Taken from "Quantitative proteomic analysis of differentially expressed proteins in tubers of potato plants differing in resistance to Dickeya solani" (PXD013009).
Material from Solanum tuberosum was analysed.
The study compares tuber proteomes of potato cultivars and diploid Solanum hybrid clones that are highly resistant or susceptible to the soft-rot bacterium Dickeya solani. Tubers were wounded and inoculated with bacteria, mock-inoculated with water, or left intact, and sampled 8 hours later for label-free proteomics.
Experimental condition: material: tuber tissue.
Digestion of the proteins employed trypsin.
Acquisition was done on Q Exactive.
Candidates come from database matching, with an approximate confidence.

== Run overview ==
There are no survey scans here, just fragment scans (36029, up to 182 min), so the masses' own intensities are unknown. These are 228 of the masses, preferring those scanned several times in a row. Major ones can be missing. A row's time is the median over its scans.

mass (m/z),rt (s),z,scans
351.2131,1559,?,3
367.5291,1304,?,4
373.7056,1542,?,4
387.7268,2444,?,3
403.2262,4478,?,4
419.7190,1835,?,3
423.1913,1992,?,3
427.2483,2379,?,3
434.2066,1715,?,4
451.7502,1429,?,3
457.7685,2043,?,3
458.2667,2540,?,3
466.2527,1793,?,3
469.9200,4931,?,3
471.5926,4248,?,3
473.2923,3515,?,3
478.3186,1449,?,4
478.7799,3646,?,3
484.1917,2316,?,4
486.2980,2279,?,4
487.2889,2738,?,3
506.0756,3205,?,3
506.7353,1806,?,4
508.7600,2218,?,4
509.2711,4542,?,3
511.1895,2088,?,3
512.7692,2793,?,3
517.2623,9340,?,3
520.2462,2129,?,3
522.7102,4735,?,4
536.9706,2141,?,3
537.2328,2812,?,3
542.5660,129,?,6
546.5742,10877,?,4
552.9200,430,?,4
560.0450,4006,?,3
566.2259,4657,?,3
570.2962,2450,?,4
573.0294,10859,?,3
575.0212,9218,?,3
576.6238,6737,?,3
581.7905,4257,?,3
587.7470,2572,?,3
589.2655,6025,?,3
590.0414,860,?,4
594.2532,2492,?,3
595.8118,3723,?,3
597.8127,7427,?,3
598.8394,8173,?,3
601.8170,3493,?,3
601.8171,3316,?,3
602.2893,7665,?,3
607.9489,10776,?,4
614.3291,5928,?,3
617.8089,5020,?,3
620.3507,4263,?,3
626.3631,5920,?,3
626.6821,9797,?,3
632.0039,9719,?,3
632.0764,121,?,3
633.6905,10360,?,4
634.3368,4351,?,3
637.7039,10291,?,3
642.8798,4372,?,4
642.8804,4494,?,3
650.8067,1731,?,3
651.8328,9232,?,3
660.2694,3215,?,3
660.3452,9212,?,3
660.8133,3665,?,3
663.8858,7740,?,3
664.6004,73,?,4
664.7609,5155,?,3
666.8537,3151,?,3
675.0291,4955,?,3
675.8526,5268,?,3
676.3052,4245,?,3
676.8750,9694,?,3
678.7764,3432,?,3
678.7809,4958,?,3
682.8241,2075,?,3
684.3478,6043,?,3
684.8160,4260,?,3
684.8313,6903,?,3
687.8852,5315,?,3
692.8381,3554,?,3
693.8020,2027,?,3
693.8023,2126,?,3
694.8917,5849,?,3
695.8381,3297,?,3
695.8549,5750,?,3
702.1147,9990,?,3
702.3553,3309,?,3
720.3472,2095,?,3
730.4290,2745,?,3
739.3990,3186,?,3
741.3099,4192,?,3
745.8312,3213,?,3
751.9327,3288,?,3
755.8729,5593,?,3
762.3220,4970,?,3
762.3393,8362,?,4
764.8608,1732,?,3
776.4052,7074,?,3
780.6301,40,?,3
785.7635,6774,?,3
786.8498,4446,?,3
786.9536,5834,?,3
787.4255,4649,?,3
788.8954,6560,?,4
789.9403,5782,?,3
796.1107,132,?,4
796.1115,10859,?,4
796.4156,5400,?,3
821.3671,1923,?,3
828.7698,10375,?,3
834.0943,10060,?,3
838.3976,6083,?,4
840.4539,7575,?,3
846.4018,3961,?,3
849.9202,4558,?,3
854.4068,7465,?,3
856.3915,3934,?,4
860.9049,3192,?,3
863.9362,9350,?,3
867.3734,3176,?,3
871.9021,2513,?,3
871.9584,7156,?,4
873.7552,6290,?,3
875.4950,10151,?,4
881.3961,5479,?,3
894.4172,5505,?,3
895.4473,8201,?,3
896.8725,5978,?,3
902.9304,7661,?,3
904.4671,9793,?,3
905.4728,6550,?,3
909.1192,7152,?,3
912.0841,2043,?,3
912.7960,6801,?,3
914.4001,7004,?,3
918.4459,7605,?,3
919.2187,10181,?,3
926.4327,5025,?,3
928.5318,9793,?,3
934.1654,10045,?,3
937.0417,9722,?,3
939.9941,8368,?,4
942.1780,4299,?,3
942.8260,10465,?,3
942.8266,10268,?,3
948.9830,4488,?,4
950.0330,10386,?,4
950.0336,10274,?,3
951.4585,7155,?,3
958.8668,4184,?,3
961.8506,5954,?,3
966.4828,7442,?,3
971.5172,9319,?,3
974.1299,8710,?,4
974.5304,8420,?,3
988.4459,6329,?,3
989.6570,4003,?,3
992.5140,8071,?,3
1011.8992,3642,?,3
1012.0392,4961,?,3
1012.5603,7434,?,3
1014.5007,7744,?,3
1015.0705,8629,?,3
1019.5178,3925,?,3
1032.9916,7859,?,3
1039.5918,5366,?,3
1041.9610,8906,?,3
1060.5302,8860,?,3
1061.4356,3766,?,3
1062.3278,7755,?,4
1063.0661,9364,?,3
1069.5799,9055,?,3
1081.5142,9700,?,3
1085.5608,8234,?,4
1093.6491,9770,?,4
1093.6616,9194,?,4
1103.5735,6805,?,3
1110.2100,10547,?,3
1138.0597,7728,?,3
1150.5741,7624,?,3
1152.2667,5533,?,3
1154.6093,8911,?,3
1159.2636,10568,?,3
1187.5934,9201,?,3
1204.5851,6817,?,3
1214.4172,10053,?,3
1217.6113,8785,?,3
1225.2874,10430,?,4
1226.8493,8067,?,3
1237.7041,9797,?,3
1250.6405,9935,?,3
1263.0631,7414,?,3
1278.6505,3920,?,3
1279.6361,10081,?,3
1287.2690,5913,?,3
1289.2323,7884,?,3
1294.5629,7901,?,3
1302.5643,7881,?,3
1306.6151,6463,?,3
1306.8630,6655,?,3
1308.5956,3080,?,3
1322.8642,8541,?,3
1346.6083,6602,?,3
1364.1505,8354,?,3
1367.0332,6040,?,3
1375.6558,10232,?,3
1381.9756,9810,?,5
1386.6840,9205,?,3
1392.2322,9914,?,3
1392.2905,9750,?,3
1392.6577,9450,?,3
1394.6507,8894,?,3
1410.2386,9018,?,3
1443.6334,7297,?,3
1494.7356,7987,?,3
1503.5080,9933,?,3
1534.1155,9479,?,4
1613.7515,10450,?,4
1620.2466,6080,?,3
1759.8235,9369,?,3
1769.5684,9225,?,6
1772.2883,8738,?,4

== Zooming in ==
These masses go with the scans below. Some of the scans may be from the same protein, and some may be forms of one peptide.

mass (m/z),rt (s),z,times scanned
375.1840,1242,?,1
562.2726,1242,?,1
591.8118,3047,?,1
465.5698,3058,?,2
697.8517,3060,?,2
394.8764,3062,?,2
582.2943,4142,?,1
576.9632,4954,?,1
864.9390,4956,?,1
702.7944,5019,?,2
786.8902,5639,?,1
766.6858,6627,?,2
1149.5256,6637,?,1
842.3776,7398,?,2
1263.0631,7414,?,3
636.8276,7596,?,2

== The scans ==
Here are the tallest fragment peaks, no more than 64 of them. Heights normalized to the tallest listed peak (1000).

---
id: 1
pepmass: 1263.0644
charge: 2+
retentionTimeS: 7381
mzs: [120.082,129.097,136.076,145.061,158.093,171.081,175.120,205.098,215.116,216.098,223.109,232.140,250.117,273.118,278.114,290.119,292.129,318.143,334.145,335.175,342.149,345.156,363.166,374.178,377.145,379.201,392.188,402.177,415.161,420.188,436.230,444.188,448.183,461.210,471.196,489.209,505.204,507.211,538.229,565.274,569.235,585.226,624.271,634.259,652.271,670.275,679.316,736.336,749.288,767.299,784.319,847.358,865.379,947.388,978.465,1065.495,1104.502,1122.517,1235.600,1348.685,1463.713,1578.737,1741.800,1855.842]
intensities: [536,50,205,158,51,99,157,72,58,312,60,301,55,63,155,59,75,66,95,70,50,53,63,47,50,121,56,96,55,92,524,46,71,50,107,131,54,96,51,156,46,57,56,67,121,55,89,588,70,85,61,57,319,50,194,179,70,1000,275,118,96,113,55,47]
Matched peaks: 120.08 -> F immonium; 136.08 -> Y immonium; 145.06 -> b2; 158.09 -> y1-NH3; 175.12 -> y1; 205.10 -> internal FG; 215.12 -> y2-NH3; 216.10 -> b3; 232.14 -> y2; 250.12 -> internal YN-CO; 278.11 -> internal YN; 292.13 -> internal FGS; 345.16 -> b4-H2O; 363.17 -> b4; 402.18 -> b5-H2O; 420.19 -> b5; 436.23 -> y4; 448.18 -> internal NEGF; 489.21 -> b6-H2O; 507.21 -> internal YDDL; 565.27 -> y5; 652.27 -> b7-H2O; 679.32 -> y6; 736.34 -> y7; 767.30 -> b8-NH3; 784.32 -> b8; 865.38 -> y8; 947.39 -> b9; 978.47 -> y9; 1065.50 -> y10; 1104.50 -> y11-H2O; 1122.52 -> y11; 1235.60 -> y12; 1348.69 -> y13; 1463.71 -> y14; 1578.74 -> y15; 1741.80 -> y16; 1855.84 -> y17
Best candidate: SGAFGSYNYDDLIGSLEGNEGFGR, secure, 99%

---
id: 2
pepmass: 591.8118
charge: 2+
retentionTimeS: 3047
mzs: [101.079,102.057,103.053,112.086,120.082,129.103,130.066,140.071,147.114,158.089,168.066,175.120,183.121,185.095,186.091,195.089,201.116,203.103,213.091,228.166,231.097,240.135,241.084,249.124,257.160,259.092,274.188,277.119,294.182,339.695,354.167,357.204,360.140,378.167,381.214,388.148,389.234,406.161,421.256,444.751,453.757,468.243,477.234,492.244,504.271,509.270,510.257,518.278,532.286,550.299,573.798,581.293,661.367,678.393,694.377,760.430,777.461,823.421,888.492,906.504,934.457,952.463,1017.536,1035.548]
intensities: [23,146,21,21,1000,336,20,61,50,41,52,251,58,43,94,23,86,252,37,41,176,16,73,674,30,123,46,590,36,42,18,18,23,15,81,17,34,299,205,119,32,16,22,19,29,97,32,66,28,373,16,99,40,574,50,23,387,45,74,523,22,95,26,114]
Matched peaks: 112.09 -> R-NH3 immonium; 120.08 -> F immonium; 175.12 -> y1; 241.08 -> internal EE-H2O; 249.12 -> a2; 257.16 -> y2-NH3; 259.09 -> internal EE; 274.19 -> y2; 277.12 -> b2; 378.17 -> a3; 388.15 -> b3-H2O; 389.23 -> y6^2; 406.16 -> b3; 421.26 -> y3; 444.75 -> y7-H2O^2; 453.76 -> y7^2; 509.27 -> y8-H2O^2; 518.28 -> y8^2; 532.29 -> y4-H2O; 550.30 -> y4; 661.37 -> y5-NH3; 678.39 -> y5; 760.43 -> y6-NH3; 777.46 -> y6; 888.49 -> y7-H2O; 906.50 -> y7; 1017.54 -> y8-H2O; 1035.55 -> y8
Best candidate: FEEVKEFVR, secure, 99%
Apparently also in the isolation window: TEEEIAESFK, charge 2, m/z 591.78; its peaks: 147.11 -> y1; 231.10 -> b2; 294.18 -> y2; 360.14 -> b3; 381.21 -> y3; 510.26 -> y4; 581.29 -> y5; 694.38 -> y6; 823.42 -> y7; 952.46 -> y8

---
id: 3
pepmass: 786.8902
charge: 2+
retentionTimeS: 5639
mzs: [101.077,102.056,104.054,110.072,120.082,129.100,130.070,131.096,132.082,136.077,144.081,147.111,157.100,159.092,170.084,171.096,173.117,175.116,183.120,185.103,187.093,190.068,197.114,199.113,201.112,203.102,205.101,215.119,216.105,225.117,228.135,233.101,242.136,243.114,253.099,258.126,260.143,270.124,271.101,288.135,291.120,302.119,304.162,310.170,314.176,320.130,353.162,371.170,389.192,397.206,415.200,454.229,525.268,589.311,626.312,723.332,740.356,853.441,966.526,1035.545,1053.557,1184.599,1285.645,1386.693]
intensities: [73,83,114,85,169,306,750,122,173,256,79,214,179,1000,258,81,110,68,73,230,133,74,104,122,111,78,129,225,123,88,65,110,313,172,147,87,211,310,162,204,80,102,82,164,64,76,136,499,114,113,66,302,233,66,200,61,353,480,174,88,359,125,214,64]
Matched peaks: 104.05 -> M immonium; 136.08 -> Y immonium; 147.11 -> y1; 159.09 -> W immonium; 203.10 -> internal TT; 228.14 -> internal LN; 260.14 -> a2; 270.12 -> b2-H2O; 288.14 -> b2; 302.12 -> internal TMS-H2O; 320.13 -> internal TMS; 371.17 -> b3-H2O; 397.21 -> y3; 454.23 -> y4; 525.27 -> y5; 626.31 -> y6; 723.33 -> y7-NH3; 740.36 -> y7; 853.44 -> y8; 966.53 -> y9; 1035.55 -> y10-H2O; 1053.56 -> y10; 1184.60 -> y11; 1285.65 -> y12; 1386.69 -> y13
Best candidate: WTTMSILNTAGSYK, secure, 99%

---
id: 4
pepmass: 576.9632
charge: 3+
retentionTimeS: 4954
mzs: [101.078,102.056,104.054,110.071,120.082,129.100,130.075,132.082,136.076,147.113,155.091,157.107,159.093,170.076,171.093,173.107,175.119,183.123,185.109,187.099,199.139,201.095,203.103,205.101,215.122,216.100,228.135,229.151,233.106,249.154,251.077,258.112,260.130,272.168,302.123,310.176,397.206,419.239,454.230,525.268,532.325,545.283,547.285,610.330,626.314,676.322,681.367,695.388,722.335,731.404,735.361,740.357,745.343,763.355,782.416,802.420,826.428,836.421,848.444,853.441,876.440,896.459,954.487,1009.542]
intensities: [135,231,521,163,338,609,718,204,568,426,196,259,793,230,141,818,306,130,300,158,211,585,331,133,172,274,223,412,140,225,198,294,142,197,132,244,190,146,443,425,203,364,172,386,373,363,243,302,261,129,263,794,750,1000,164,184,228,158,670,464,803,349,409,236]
Against scan 3, this peptide measures about 156.10 Da heavier. Shared peaks include scan 3's y1, y3, y4, y5, y6, y7 and y8.
Matched peaks: 104.05 -> M immonium; 136.08 -> Y immonium; 147.11 -> y1; 159.09 -> W immonium; 203.10 -> internal TT; 228.14 -> internal LN; 310.18 -> y2; 397.21 -> y3; 454.23 -> y4; 525.27 -> y5; 545.28 -> b4; 626.31 -> y6; 676.32 -> b5; 735.36 -> a6; 740.36 -> y7; 745.34 -> b6-H2O; 763.36 -> b6; 836.42 -> y8-NH3; 848.44 -> a7; 853.44 -> y8; 876.44 -> b7
Best candidate: RWTTMSILNTAGSYK, secure, 99%

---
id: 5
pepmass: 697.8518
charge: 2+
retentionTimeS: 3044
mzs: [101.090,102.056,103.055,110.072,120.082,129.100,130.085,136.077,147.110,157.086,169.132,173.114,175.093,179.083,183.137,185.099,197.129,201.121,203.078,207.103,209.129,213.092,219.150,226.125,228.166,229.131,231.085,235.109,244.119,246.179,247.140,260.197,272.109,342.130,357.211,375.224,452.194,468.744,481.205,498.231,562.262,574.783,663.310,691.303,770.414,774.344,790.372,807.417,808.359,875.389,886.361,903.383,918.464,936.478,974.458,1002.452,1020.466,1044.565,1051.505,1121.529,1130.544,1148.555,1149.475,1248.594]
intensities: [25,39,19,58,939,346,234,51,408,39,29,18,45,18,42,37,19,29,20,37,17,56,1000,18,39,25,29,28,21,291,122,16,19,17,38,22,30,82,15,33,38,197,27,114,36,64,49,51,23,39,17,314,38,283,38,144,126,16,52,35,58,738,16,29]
Matched peaks: 102.06 -> E immonium; 120.08 -> F immonium; 130.09 -> y1-NH3; 147.11 -> y1; 169.13 -> internal VP-CO; 197.13 -> internal VP; 219.15 -> a2; 229.13 -> b2-H2O; 246.18 -> y2; 247.14 -> b2; 342.13 -> internal PDE; 357.21 -> y3-H2O; 375.22 -> y3; 468.74 -> y7^2; 498.23 -> internal PDER; 562.26 -> internal ERFE; 574.78 -> y9^2; 774.34 -> internal PDERFE; 918.46 -> y7-H2O; 936.48 -> y7; 1002.45 -> b8-H2O; 1020.47 -> b8; 1051.51 -> y8; 1130.54 -> y9-H2O; 1148.56 -> y9; 1248.59 -> b10
Best candidate: FVPDERFEEVK, secure, 99%

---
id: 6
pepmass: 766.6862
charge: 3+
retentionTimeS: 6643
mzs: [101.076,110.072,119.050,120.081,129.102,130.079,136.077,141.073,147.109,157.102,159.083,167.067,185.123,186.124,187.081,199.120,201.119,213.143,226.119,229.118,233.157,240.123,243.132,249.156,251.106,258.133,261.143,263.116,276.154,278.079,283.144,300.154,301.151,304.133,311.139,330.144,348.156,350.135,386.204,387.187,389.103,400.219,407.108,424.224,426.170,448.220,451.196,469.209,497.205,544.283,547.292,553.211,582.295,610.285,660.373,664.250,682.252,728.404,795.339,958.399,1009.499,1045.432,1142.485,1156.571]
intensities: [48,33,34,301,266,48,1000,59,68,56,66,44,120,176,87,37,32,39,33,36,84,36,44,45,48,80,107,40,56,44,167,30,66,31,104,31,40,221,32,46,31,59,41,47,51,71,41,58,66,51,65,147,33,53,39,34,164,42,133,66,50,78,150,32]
Matched peaks: 120.08 -> F immonium; 129.10 -> y1-H2O; 136.08 -> Y immonium; 186.12 -> internal GK; 243.13 -> internal IE; 276.15 -> y2; 283.14 -> internal YF-CO; 301.15 -> internal GKD; 311.14 -> internal YF; 330.14 -> internal PSY-H2O; 348.16 -> internal PSY; 350.14 -> b3; 386.20 -> y3-H2O; 387.19 -> y3-NH3; 400.22 -> internal VGKD; 407.11 -> internal EC[+45.9877]Q; 424.22 -> internal YFL; 448.22 -> internal GKDF; 469.21 -> a4; 497.21 -> b4; 553.21 -> y4; 582.30 -> a5; 610.29 -> b5; 664.25 -> y5-H2O; 682.25 -> y5; 795.34 -> y6; 958.40 -> y7; 1009.50 -> b9; 1045.43 -> y8; 1142.49 -> y9; 1156.57 -> b10
Best candidate: ADYFLVGKDFPSYIEC[+45.9877]QEK, secure, 99%

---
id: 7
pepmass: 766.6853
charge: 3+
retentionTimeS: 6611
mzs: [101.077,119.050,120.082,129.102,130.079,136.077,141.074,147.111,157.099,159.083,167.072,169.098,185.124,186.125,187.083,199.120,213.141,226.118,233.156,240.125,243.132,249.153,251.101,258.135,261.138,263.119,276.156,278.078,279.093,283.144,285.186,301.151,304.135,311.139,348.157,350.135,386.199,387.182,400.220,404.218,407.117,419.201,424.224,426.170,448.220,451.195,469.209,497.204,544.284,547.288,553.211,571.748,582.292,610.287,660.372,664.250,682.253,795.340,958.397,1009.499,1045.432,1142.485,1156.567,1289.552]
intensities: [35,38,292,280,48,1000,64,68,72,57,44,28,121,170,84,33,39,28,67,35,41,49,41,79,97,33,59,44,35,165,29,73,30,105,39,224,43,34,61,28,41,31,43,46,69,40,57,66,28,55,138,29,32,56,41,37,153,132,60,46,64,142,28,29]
The same precursor as scan 6. Shared peaks include that scan's b10, y2, y4, y5, y6, y7, y8 and y9.
Matched peaks: 120.08 -> F immonium; 129.10 -> y1-H2O; 136.08 -> Y immonium; 147.11 -> y1; 186.13 -> internal GK; 243.13 -> internal IE; 251.10 -> internal SY; 276.16 -> y2; 283.14 -> internal YF-CO; 301.15 -> internal GKD; 311.14 -> internal YF; 348.16 -> internal PSY; 350.14 -> b3; 386.20 -> y3-H2O; 400.22 -> internal VGKD; 404.22 -> y3; 424.22 -> internal YFL; 448.22 -> internal GKDF; 469.21 -> a4; 497.20 -> b4; 553.21 -> y4; 571.75 -> y9^2; 582.29 -> a5; 610.29 -> b5; 682.25 -> y5; 795.34 -> y6; 958.40 -> y7; 1009.50 -> b9; 1045.43 -> y8; 1142.49 -> y9; 1156.57 -> b10; 1289.55 -> y10
Best candidate: ADYFLVGKDFPSYIEC[+45.9877]QEK, secure, 99%

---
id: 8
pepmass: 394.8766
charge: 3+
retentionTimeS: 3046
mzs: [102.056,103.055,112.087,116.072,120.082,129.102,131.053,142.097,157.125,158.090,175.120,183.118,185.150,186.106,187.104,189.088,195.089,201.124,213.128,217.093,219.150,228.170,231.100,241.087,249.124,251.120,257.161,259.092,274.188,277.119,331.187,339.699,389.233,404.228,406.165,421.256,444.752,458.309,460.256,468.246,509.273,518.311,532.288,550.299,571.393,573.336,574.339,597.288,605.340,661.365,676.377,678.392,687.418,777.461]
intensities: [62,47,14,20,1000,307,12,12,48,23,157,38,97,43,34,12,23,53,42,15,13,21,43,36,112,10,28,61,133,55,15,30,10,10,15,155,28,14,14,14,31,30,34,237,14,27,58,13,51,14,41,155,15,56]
Same neutral mass as scan 2, at another charge and at about the same time. The peaks in common include scan 2's b3, y1, y2, y3, y4, y5, y6 and y6^2.
Matched peaks: 102.06 -> E immonium; 112.09 -> R-NH3 immonium; 120.08 -> F immonium; 158.09 -> y1-NH3; 175.12 -> y1; 228.17 -> internal VK; 231.10 -> internal EE-CO; 249.12 -> a2; 257.16 -> y2-NH3; 259.09 -> internal EE; 274.19 -> y2; 277.12 -> b2; 331.19 -> y5-NH3^2; 339.70 -> y5^2; 389.23 -> y6^2; 404.23 -> y3-NH3; 406.17 -> b3; 421.26 -> y3; 444.75 -> y7-H2O^2; 509.27 -> y8-H2O^2; 532.29 -> y4-H2O; 550.30 -> y4; 661.37 -> y5-NH3; 678.39 -> y5; 777.46 -> y6
Best candidate: FEEVKEFVR, secure, 99%

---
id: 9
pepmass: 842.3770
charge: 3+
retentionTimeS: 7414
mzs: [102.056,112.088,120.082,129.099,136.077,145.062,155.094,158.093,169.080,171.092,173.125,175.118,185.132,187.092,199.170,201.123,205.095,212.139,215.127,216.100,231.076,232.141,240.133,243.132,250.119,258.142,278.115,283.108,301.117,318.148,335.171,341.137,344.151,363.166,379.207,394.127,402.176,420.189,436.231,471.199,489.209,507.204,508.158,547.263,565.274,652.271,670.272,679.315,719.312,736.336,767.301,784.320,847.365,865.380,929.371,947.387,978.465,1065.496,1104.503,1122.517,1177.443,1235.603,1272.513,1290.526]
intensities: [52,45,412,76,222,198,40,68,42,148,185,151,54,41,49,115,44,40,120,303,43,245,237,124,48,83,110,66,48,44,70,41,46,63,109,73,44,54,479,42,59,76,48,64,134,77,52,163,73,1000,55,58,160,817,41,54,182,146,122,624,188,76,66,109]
The same neutral mass as scan 1, at another charge. The peaks in common include that scan's y5, y6, y7, y8, y9, y10, y11 and y12.
Matched peaks: 102.06 -> E immonium; 112.09 -> R-NH3 immonium; 120.08 -> F immonium; 136.08 -> Y immonium; 145.06 -> b2; 158.09 -> y1-NH3; 175.12 -> y1; 201.12 -> internal SL; 205.10 -> internal FG; 216.10 -> b3; 232.14 -> y2; 243.13 -> internal LE; 250.12 -> internal YN-CO; 278.12 -> internal YN; 301.12 -> internal EGN; 335.17 -> a4; 363.17 -> b4; 379.21 -> y3; 394.13 -> internal YDD; 402.18 -> b5-H2O; 420.19 -> b5; 436.23 -> y4; 489.21 -> b6-H2O; 547.26 -> y5-H2O; 565.27 -> y5; 652.27 -> b7-H2O; 679.32 -> y6; 719.31 -> y7-NH3; 736.34 -> y7; 767.30 -> b8-NH3; 784.32 -> b8; 847.37 -> y8-H2O; 865.38 -> y8; 929.37 -> b9-H2O; 947.39 -> b9; 978.47 -> y9; 1065.50 -> y10; 1104.50 -> y11-H2O; 1122.52 -> y11; 1177.44 -> b11; 1235.60 -> y12; 1272.51 -> b12-H2O; 1290.53 -> b12
Best candidate: SGAFGSYNYDDLIGSLEGNEGFGR, secure, 99%

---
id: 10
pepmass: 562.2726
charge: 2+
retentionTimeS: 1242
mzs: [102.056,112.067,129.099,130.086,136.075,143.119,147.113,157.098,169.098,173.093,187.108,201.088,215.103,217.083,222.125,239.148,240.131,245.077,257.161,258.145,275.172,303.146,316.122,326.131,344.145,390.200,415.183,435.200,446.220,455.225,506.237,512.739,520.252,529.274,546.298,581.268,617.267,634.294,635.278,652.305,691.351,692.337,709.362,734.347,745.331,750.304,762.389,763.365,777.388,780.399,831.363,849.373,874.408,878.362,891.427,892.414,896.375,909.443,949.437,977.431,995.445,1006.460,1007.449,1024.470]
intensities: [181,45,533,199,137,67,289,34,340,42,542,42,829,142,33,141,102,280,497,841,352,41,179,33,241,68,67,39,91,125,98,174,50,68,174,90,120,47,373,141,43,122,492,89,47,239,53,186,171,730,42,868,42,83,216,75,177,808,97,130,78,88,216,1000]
Matched peaks: 102.06 -> E immonium; 130.09 -> y1-NH3; 136.08 -> Y immonium; 147.11 -> y1; 173.09 -> internal EA-CO; 187.11 -> a2; 201.09 -> internal EA; 215.10 -> b2; 217.08 -> internal DE-CO; 245.08 -> internal DE; 257.16 -> y2-H2O; 258.15 -> y2-NH3; 275.17 -> y2; 326.13 -> b3-H2O; 344.15 -> b3; 390.20 -> y3; 415.18 -> b4; 435.20 -> internal YRD; 446.22 -> y7-H2O^2; 455.23 -> y7^2; 506.24 -> internal AYRD; 512.74 -> y8^2; 520.25 -> internal EAYR; 529.27 -> y4-NH3; 546.30 -> y4; 691.35 -> y5-H2O; 692.34 -> y5-NH3; 709.36 -> y5; 734.35 -> b6; 762.39 -> y6-H2O; 780.40 -> y6; 831.36 -> b7-H2O; 849.37 -> b7; 891.43 -> y7-H2O; 892.41 -> y7-NH3; 909.44 -> y7; 949.44 -> a8; 977.43 -> b8; 1006.46 -> y8-H2O; 1007.45 -> y8-NH3; 1024.47 -> y8
Best candidate: VDEAYRDQK, secure, 99%

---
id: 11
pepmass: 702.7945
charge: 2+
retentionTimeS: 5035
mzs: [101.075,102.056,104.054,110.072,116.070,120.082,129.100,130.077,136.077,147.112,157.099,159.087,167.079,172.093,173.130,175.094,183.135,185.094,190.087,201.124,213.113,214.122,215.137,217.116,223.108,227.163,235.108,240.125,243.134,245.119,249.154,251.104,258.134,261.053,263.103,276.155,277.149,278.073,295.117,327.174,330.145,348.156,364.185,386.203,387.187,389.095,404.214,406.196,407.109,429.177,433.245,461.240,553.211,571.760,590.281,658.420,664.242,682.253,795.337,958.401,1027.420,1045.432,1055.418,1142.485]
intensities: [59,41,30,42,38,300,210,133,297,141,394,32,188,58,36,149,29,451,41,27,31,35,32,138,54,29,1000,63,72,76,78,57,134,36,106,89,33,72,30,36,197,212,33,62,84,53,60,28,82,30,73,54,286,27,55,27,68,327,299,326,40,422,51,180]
Against scan 7, this peptide measures about 893.46 Da lighter. The peaks in common include scan 7's y2, y3, y4, y5, y6, y7, y8 and y9. Moved by the same mass: that scan's b10 to 263.10 (b2 here).
Matched peaks: 102.06 -> E immonium; 120.08 -> F immonium; 136.08 -> Y immonium; 147.11 -> y1; 185.09 -> internal PS; 223.11 -> internal SY-CO; 235.11 -> a2; 243.13 -> internal IE; 251.10 -> internal SY; 263.10 -> b2; 276.16 -> y2; 330.15 -> internal PSY-H2O; 348.16 -> internal PSY; 364.19 -> internal SYI; 386.20 -> y3-H2O; 387.19 -> y3-NH3; 404.21 -> y3; 406.20 -> internal YIE; 429.18 -> b4-H2O; 461.24 -> internal PSYI; 553.21 -> y4; 590.28 -> internal PSYIE; 664.24 -> y5-H2O; 682.25 -> y5; 795.34 -> y6; 958.40 -> y7; 1027.42 -> y8-H2O; 1045.43 -> y8; 1142.49 -> y9
Best candidate: DFPSYIEC[+45.9877]QEK, secure, 99%

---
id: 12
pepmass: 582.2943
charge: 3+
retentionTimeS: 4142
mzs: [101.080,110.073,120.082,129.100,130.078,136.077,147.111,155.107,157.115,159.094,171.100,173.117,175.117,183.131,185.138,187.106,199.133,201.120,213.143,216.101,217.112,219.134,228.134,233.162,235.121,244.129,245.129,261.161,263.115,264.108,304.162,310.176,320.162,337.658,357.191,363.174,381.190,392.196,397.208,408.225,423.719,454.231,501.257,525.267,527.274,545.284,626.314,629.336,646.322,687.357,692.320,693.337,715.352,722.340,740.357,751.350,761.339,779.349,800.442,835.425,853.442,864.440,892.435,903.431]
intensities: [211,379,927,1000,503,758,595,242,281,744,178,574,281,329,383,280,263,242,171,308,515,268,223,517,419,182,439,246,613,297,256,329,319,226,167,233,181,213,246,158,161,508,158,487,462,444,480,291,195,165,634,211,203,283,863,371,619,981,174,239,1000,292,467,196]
Relative to scan 4, the neutral mass is about 15.99 Da heavier. Recurring here: scan 4's y1, y2, y3, y4, y5, y6, y7 and y8. Moved by the same mass: that scan's b5 to 692.32, b6 to 779.35, b7 to 892.44.
Matched peaks: 129.10 -> y1-H2O; 136.08 -> Y immonium; 147.11 -> y1; 159.09 -> W immonium; 228.13 -> internal LN; 310.18 -> y2; 337.66 -> b5-H2O^2; 397.21 -> y3; 454.23 -> y4; 525.27 -> y5; 545.28 -> b4; 626.31 -> y6; 646.32 -> b11^2; 692.32 -> b5; 693.34 -> y13-NH3^2; 715.35 -> b6-CH4SO; 722.34 -> y7-H2O; 740.36 -> y7; 751.35 -> a6; 761.34 -> b6-H2O; 779.35 -> b6; 835.43 -> y8-H2O; 853.44 -> y8; 864.44 -> a7; 892.44 -> b7
Best candidate: RWTTM[+15.9949]SILNTAGSYK, secure, 99%

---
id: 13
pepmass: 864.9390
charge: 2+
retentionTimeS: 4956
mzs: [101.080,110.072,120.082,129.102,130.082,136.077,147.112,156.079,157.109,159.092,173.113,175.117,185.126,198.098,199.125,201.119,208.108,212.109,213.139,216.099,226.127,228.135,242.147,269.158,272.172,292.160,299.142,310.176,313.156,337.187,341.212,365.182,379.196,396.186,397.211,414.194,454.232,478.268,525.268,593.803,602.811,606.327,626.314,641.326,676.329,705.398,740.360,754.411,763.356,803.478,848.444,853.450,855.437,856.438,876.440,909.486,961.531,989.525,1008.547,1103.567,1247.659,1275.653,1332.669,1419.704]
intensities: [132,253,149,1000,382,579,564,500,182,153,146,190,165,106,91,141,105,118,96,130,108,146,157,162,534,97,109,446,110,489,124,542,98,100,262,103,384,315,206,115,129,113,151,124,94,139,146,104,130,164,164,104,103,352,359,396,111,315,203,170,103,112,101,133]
Same neutral mass as scan 4, in a different charge state and at about the same time. Shared peaks include that scan's y1, y2, y3, y4, y5, y6, y7 and y8.
Matched peaks: 129.10 -> y1-H2O; 136.08 -> Y immonium; 147.11 -> y1; 159.09 -> W immonium; 216.10 -> internal AGS; 310.18 -> y2; 379.20 -> y3-H2O; 397.21 -> y3; 454.23 -> y4; 525.27 -> y5; 593.80 -> b10-H2O^2; 602.81 -> b10^2; 626.31 -> y6; 676.33 -> b5; 740.36 -> y7; 763.36 -> b6; 848.44 -> a7; 853.45 -> y8; 856.44 -> precursor-NH3^2; 876.44 -> b7; 961.53 -> a8; 989.53 -> b8; 1103.57 -> b9; 1247.66 -> a11; 1275.65 -> b11; 1332.67 -> b12; 1419.70 -> b13
Best candidate: RWTTMSILNTAGSYK, secure, 99%

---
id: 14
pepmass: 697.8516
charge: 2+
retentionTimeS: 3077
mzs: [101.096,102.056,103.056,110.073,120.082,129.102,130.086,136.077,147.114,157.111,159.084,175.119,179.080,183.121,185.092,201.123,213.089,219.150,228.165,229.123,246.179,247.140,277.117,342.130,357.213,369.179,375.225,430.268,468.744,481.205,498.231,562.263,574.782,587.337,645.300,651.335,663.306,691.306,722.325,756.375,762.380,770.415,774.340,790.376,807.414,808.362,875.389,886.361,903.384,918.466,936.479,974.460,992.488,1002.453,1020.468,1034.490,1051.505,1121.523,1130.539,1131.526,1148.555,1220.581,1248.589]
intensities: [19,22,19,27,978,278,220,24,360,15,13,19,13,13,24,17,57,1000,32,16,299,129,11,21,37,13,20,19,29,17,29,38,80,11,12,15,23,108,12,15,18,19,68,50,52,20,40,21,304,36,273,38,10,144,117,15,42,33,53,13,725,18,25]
The same precursor as scan 5. Shared peaks include that scan's y1, y2, y3, y7, y7^2, y8, y9 and y9^2.
Matched peaks: 102.06 -> E immonium; 120.08 -> F immonium; 129.10 -> y1-H2O; 130.09 -> y1-NH3; 147.11 -> y1; 185.09 -> internal PD-CO; 213.09 -> internal PD; 219.15 -> a2; 246.18 -> y2; 247.14 -> b2; 277.12 -> internal FE; 342.13 -> internal PDE; 357.21 -> y3-H2O; 375.23 -> y3; 468.74 -> y7^2; 498.23 -> internal PDER; 562.26 -> internal ERFE; 574.78 -> y9^2; 645.30 -> internal PDERF; 651.34 -> y5; 774.34 -> internal PDERFE; 918.47 -> y7-H2O; 936.48 -> y7; 992.49 -> a8; 1002.45 -> b8-H2O; 1020.47 -> b8; 1034.49 -> y8-NH3; 1051.51 -> y8; 1130.54 -> y9-H2O; 1131.53 -> b9-H2O; 1148.56 -> y9; 1248.59 -> b10
Best candidate: FVPDERFEEVK, secure, 99%

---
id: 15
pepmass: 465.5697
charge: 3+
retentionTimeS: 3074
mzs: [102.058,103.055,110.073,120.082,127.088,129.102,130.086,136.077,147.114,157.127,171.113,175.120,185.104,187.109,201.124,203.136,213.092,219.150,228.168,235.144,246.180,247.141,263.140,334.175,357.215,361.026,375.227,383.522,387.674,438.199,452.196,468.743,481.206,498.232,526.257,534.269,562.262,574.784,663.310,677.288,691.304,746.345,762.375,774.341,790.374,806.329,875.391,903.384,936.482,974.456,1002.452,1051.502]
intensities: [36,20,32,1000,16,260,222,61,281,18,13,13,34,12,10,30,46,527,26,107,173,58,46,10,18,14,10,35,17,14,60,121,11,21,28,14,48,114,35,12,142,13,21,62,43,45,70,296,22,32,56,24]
Same neutral mass as scan 14, at another charge and at about the same time. Shared peaks include scan 14's b2, y1, y2, y3, y7, y7^2, y8 and y9^2.
Matched peaks: 120.08 -> F immonium; 129.10 -> y1-H2O; 130.09 -> y1-NH3; 147.11 -> y1; 219.15 -> a2; 246.18 -> y2; 247.14 -> b2; 357.22 -> y3-H2O; 375.23 -> y3; 383.52 -> y9^3; 468.74 -> y7^2; 498.23 -> internal PDER; 526.26 -> y8^2; 562.26 -> internal ERFE; 574.78 -> y9^2; 774.34 -> internal PDERFE; 936.48 -> y7; 1002.45 -> b8-H2O; 1051.50 -> y8
Best candidate: FVPDERFEEVK, secure, 99%

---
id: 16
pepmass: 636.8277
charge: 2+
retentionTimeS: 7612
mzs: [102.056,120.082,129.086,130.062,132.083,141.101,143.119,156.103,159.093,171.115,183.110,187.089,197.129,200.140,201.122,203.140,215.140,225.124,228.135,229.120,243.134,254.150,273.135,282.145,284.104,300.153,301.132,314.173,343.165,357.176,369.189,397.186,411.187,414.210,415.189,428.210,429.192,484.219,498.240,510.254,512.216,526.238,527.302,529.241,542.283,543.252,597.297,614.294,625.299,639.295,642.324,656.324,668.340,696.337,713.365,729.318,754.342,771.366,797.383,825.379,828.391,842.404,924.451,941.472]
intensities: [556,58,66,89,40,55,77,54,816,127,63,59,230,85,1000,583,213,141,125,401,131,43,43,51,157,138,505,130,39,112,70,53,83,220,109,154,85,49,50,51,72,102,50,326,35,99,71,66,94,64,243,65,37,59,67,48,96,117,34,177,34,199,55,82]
Matched peaks: 102.06 -> E immonium; 143.12 -> internal AV-CO; 159.09 -> W immonium; 171.12 -> internal AV; 200.14 -> internal NI-CO; 201.12 -> a2; 203.14 -> y2; 215.14 -> internal IE-CO; 225.12 -> internal IE-H2O; 228.14 -> internal NI; 229.12 -> b2; 243.13 -> internal IE; 273.14 -> internal WN-CO; 282.15 -> internal EAV-H2O; 300.15 -> internal EAV; 301.13 -> internal WN; 314.17 -> y3-H2O; 357.18 -> internal NIE; 397.19 -> b3-H2O; 512.22 -> b4-NH3; 529.24 -> b4; 625.30 -> b5-NH3; 642.32 -> b5; 754.34 -> b6-NH3; 771.37 -> b6; 825.38 -> b7-NH3; 842.40 -> b7; 924.45 -> b8-NH3; 941.47 -> b8
Best candidate: DIWNIEAVEIA, secure, 99%

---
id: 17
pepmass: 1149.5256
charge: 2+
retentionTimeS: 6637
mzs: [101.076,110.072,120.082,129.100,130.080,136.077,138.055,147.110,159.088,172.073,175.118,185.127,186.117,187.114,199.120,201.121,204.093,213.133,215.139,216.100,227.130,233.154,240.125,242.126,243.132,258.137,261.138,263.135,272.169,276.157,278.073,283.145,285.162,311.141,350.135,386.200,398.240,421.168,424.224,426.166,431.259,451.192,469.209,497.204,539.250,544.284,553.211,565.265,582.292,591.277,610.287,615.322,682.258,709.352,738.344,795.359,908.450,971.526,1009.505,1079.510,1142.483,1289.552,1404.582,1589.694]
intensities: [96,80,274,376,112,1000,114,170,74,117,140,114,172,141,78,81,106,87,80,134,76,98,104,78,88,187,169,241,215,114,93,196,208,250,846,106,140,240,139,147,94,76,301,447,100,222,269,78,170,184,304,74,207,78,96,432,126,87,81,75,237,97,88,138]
Same neutral mass as scan 6, in a different charge state and at about the same time. The peaks in common include that scan's b3, b4, b5, b9, y2, y4, y5 and y9.
Matched peaks: 120.08 -> F immonium; 136.08 -> Y immonium; 147.11 -> y1; 215.14 -> internal IE-CO; 243.13 -> internal IE; 276.16 -> y2; 283.15 -> internal YF-CO; 311.14 -> internal YF; 350.14 -> b3; 386.20 -> y3-H2O; 424.22 -> internal YFL; 426.17 -> internal DYF; 469.21 -> a4; 497.20 -> b4; 539.25 -> internal DYFL; 553.21 -> y4; 582.29 -> a5; 610.29 -> b5; 682.26 -> y5; 709.35 -> b6; 795.36 -> y13^2; 1009.51 -> b9; 1142.48 -> y9; 1289.55 -> y10; 1404.58 -> y11; 1589.69 -> y13
Best candidate: ADYFLVGKDFPSYIEC[+45.9877]QEK, secure, 99%

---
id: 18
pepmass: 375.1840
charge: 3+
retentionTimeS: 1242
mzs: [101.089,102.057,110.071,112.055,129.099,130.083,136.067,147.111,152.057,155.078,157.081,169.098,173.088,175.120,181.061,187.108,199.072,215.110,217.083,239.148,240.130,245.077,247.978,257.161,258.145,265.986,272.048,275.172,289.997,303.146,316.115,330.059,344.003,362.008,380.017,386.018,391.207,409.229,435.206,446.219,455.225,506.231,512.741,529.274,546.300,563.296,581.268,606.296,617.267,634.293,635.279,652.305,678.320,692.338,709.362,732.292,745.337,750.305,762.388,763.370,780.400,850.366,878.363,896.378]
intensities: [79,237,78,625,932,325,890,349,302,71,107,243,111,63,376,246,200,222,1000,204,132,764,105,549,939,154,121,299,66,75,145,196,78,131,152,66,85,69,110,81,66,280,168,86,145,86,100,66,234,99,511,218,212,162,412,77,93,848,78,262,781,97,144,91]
Same neutral mass as scan 10, at another charge and at about the same time. Recurring here: scan 10's y1, y2, y4, y5, y6, y7^2 and y8^2.
Matched peaks: 102.06 -> E immonium; 147.11 -> y1; 187.11 -> a2; 257.16 -> y2-H2O; 258.15 -> y2-NH3; 275.17 -> y2; 316.12 -> internal DEA; 391.21 -> internal AYR; 446.22 -> y7-H2O^2; 455.23 -> y7^2; 512.74 -> y8^2; 529.27 -> y4-NH3; 546.30 -> y4; 692.34 -> y5-NH3; 709.36 -> y5; 762.39 -> y6-H2O; 763.37 -> y6-NH3; 780.40 -> y6
Best candidate: VDEAYRDQK, secure, 99%

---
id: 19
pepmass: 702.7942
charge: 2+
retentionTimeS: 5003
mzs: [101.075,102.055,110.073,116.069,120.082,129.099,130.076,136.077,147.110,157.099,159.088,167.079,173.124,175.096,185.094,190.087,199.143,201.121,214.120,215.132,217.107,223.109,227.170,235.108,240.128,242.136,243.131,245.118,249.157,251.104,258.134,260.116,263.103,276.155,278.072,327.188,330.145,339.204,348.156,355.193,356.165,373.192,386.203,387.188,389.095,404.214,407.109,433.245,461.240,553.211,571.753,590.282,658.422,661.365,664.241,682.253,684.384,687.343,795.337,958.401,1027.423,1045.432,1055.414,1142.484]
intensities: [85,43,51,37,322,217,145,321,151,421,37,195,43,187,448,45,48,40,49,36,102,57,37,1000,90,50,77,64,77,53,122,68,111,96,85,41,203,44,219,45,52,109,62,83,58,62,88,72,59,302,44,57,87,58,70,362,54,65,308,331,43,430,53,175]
The same precursor as scan 11. The peaks in common include that scan's y2, y3, y4, y5, y6, y7, y8 and y9.
Matched peaks: 102.06 -> E immonium; 120.08 -> F immonium; 136.08 -> Y immonium; 147.11 -> y1; 223.11 -> internal SY-CO; 235.11 -> a2; 251.10 -> internal SY; 263.10 -> b2; 276.16 -> y2; 330.15 -> internal PSY-H2O; 348.16 -> internal PSY; 386.20 -> y3-H2O; 387.19 -> y3-NH3; 404.21 -> y3; 461.24 -> internal PSYI; 553.21 -> y4; 590.28 -> internal PSYIE; 664.24 -> y5-H2O; 682.25 -> y5; 795.34 -> y6; 958.40 -> y7; 1027.42 -> y8-H2O; 1045.43 -> y8; 1142.48 -> y9
Best candidate: DFPSYIEC[+45.9877]QEK, secure, 99%

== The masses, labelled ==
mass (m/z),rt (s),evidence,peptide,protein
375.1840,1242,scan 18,VDEAYRDQK,"Alpha-1,4 glucan phosphorylase L-1 isozyme, chloroplastic/amyloplastic (P04045) (or a close relative)"
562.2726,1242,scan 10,VDEAYRDQK,"Alpha-1,4 glucan phosphorylase L-1 isozyme, chloroplastic/amyloplastic (P04045) (or a close relative)"
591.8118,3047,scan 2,FEEVKEFVR,"Alpha-1,4 glucan phosphorylase L-1 isozyme, chloroplastic/amyloplastic (P04045)"
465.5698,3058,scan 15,FVPDERFEEVK,"Alpha-1,4 glucan phosphorylase L-1 isozyme, chloroplastic/amyloplastic (P04045)"
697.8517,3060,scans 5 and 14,FVPDERFEEVK,"Alpha-1,4 glucan phosphorylase L-1 isozyme, chloroplastic/amyloplastic (P04045)"
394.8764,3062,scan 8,FEEVKEFVR,"Alpha-1,4 glucan phosphorylase L-1 isozyme, chloroplastic/amyloplastic (P04045)"
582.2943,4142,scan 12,RWTTM[+15.9949]SILNTAGSYK,"Alpha-1,4 glucan phosphorylase L-1 isozyme, chloroplastic/amyloplastic (P04045)"
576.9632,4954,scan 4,RWTTMSILNTAGSYK,"Alpha-1,4 glucan phosphorylase L-1 isozyme, chloroplastic/amyloplastic (P04045)"
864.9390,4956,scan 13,RWTTMSILNTAGSYK,"Alpha-1,4 glucan phosphorylase L-1 isozyme, chloroplastic/amyloplastic (P04045)"
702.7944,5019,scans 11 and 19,DFPSYIEC[+45.9877]QEK,"Alpha-1,4 glucan phosphorylase L-1 isozyme, chloroplastic/amyloplastic (P04045)"
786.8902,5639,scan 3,WTTMSILNTAGSYK,"Alpha-1,4 glucan phosphorylase L-1 isozyme, chloroplastic/amyloplastic (P04045)"
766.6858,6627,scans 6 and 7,ADYFLVGKDFPSYIEC[+45.9877]QEK,"Alpha-1,4 glucan phosphorylase L-1 isozyme, chloroplastic/amyloplastic (P04045)"
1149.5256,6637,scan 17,ADYFLVGKDFPSYIEC[+45.9877]QEK,"Alpha-1,4 glucan phosphorylase L-1 isozyme, chloroplastic/amyloplastic (P04045)"
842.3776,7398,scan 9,SGAFGSYNYDDLIGSLEGNEGFGR,"Alpha-1,4 glucan phosphorylase L-1 isozyme, chloroplastic/amyloplastic (P04045)"
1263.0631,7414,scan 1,SGAFGSYNYDDLIGSLEGNEGFGR,"Alpha-1,4 glucan phosphorylase L-1 isozyme, chloroplastic/amyloplastic (P04045)"
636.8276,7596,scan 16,DIWNIEAVEIA,"Alpha-1,4 glucan phosphorylase L-1 isozyme, chloroplastic/amyloplastic (P04045)"

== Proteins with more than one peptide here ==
- Scans 1, 2, 3, 4, 5, 6, 7, 8, 9, 10, 11, 12, 13, 14, 15, 16, 17, 18 and 19: 9 peptides of Alpha-1,4 glucan phosphorylase L-1 isozyme, chloroplastic/amyloplastic (P04045). These scans cover residues 862-943 and 956-966 of its 966 residues. 1 of the peptides could also come from a close relative.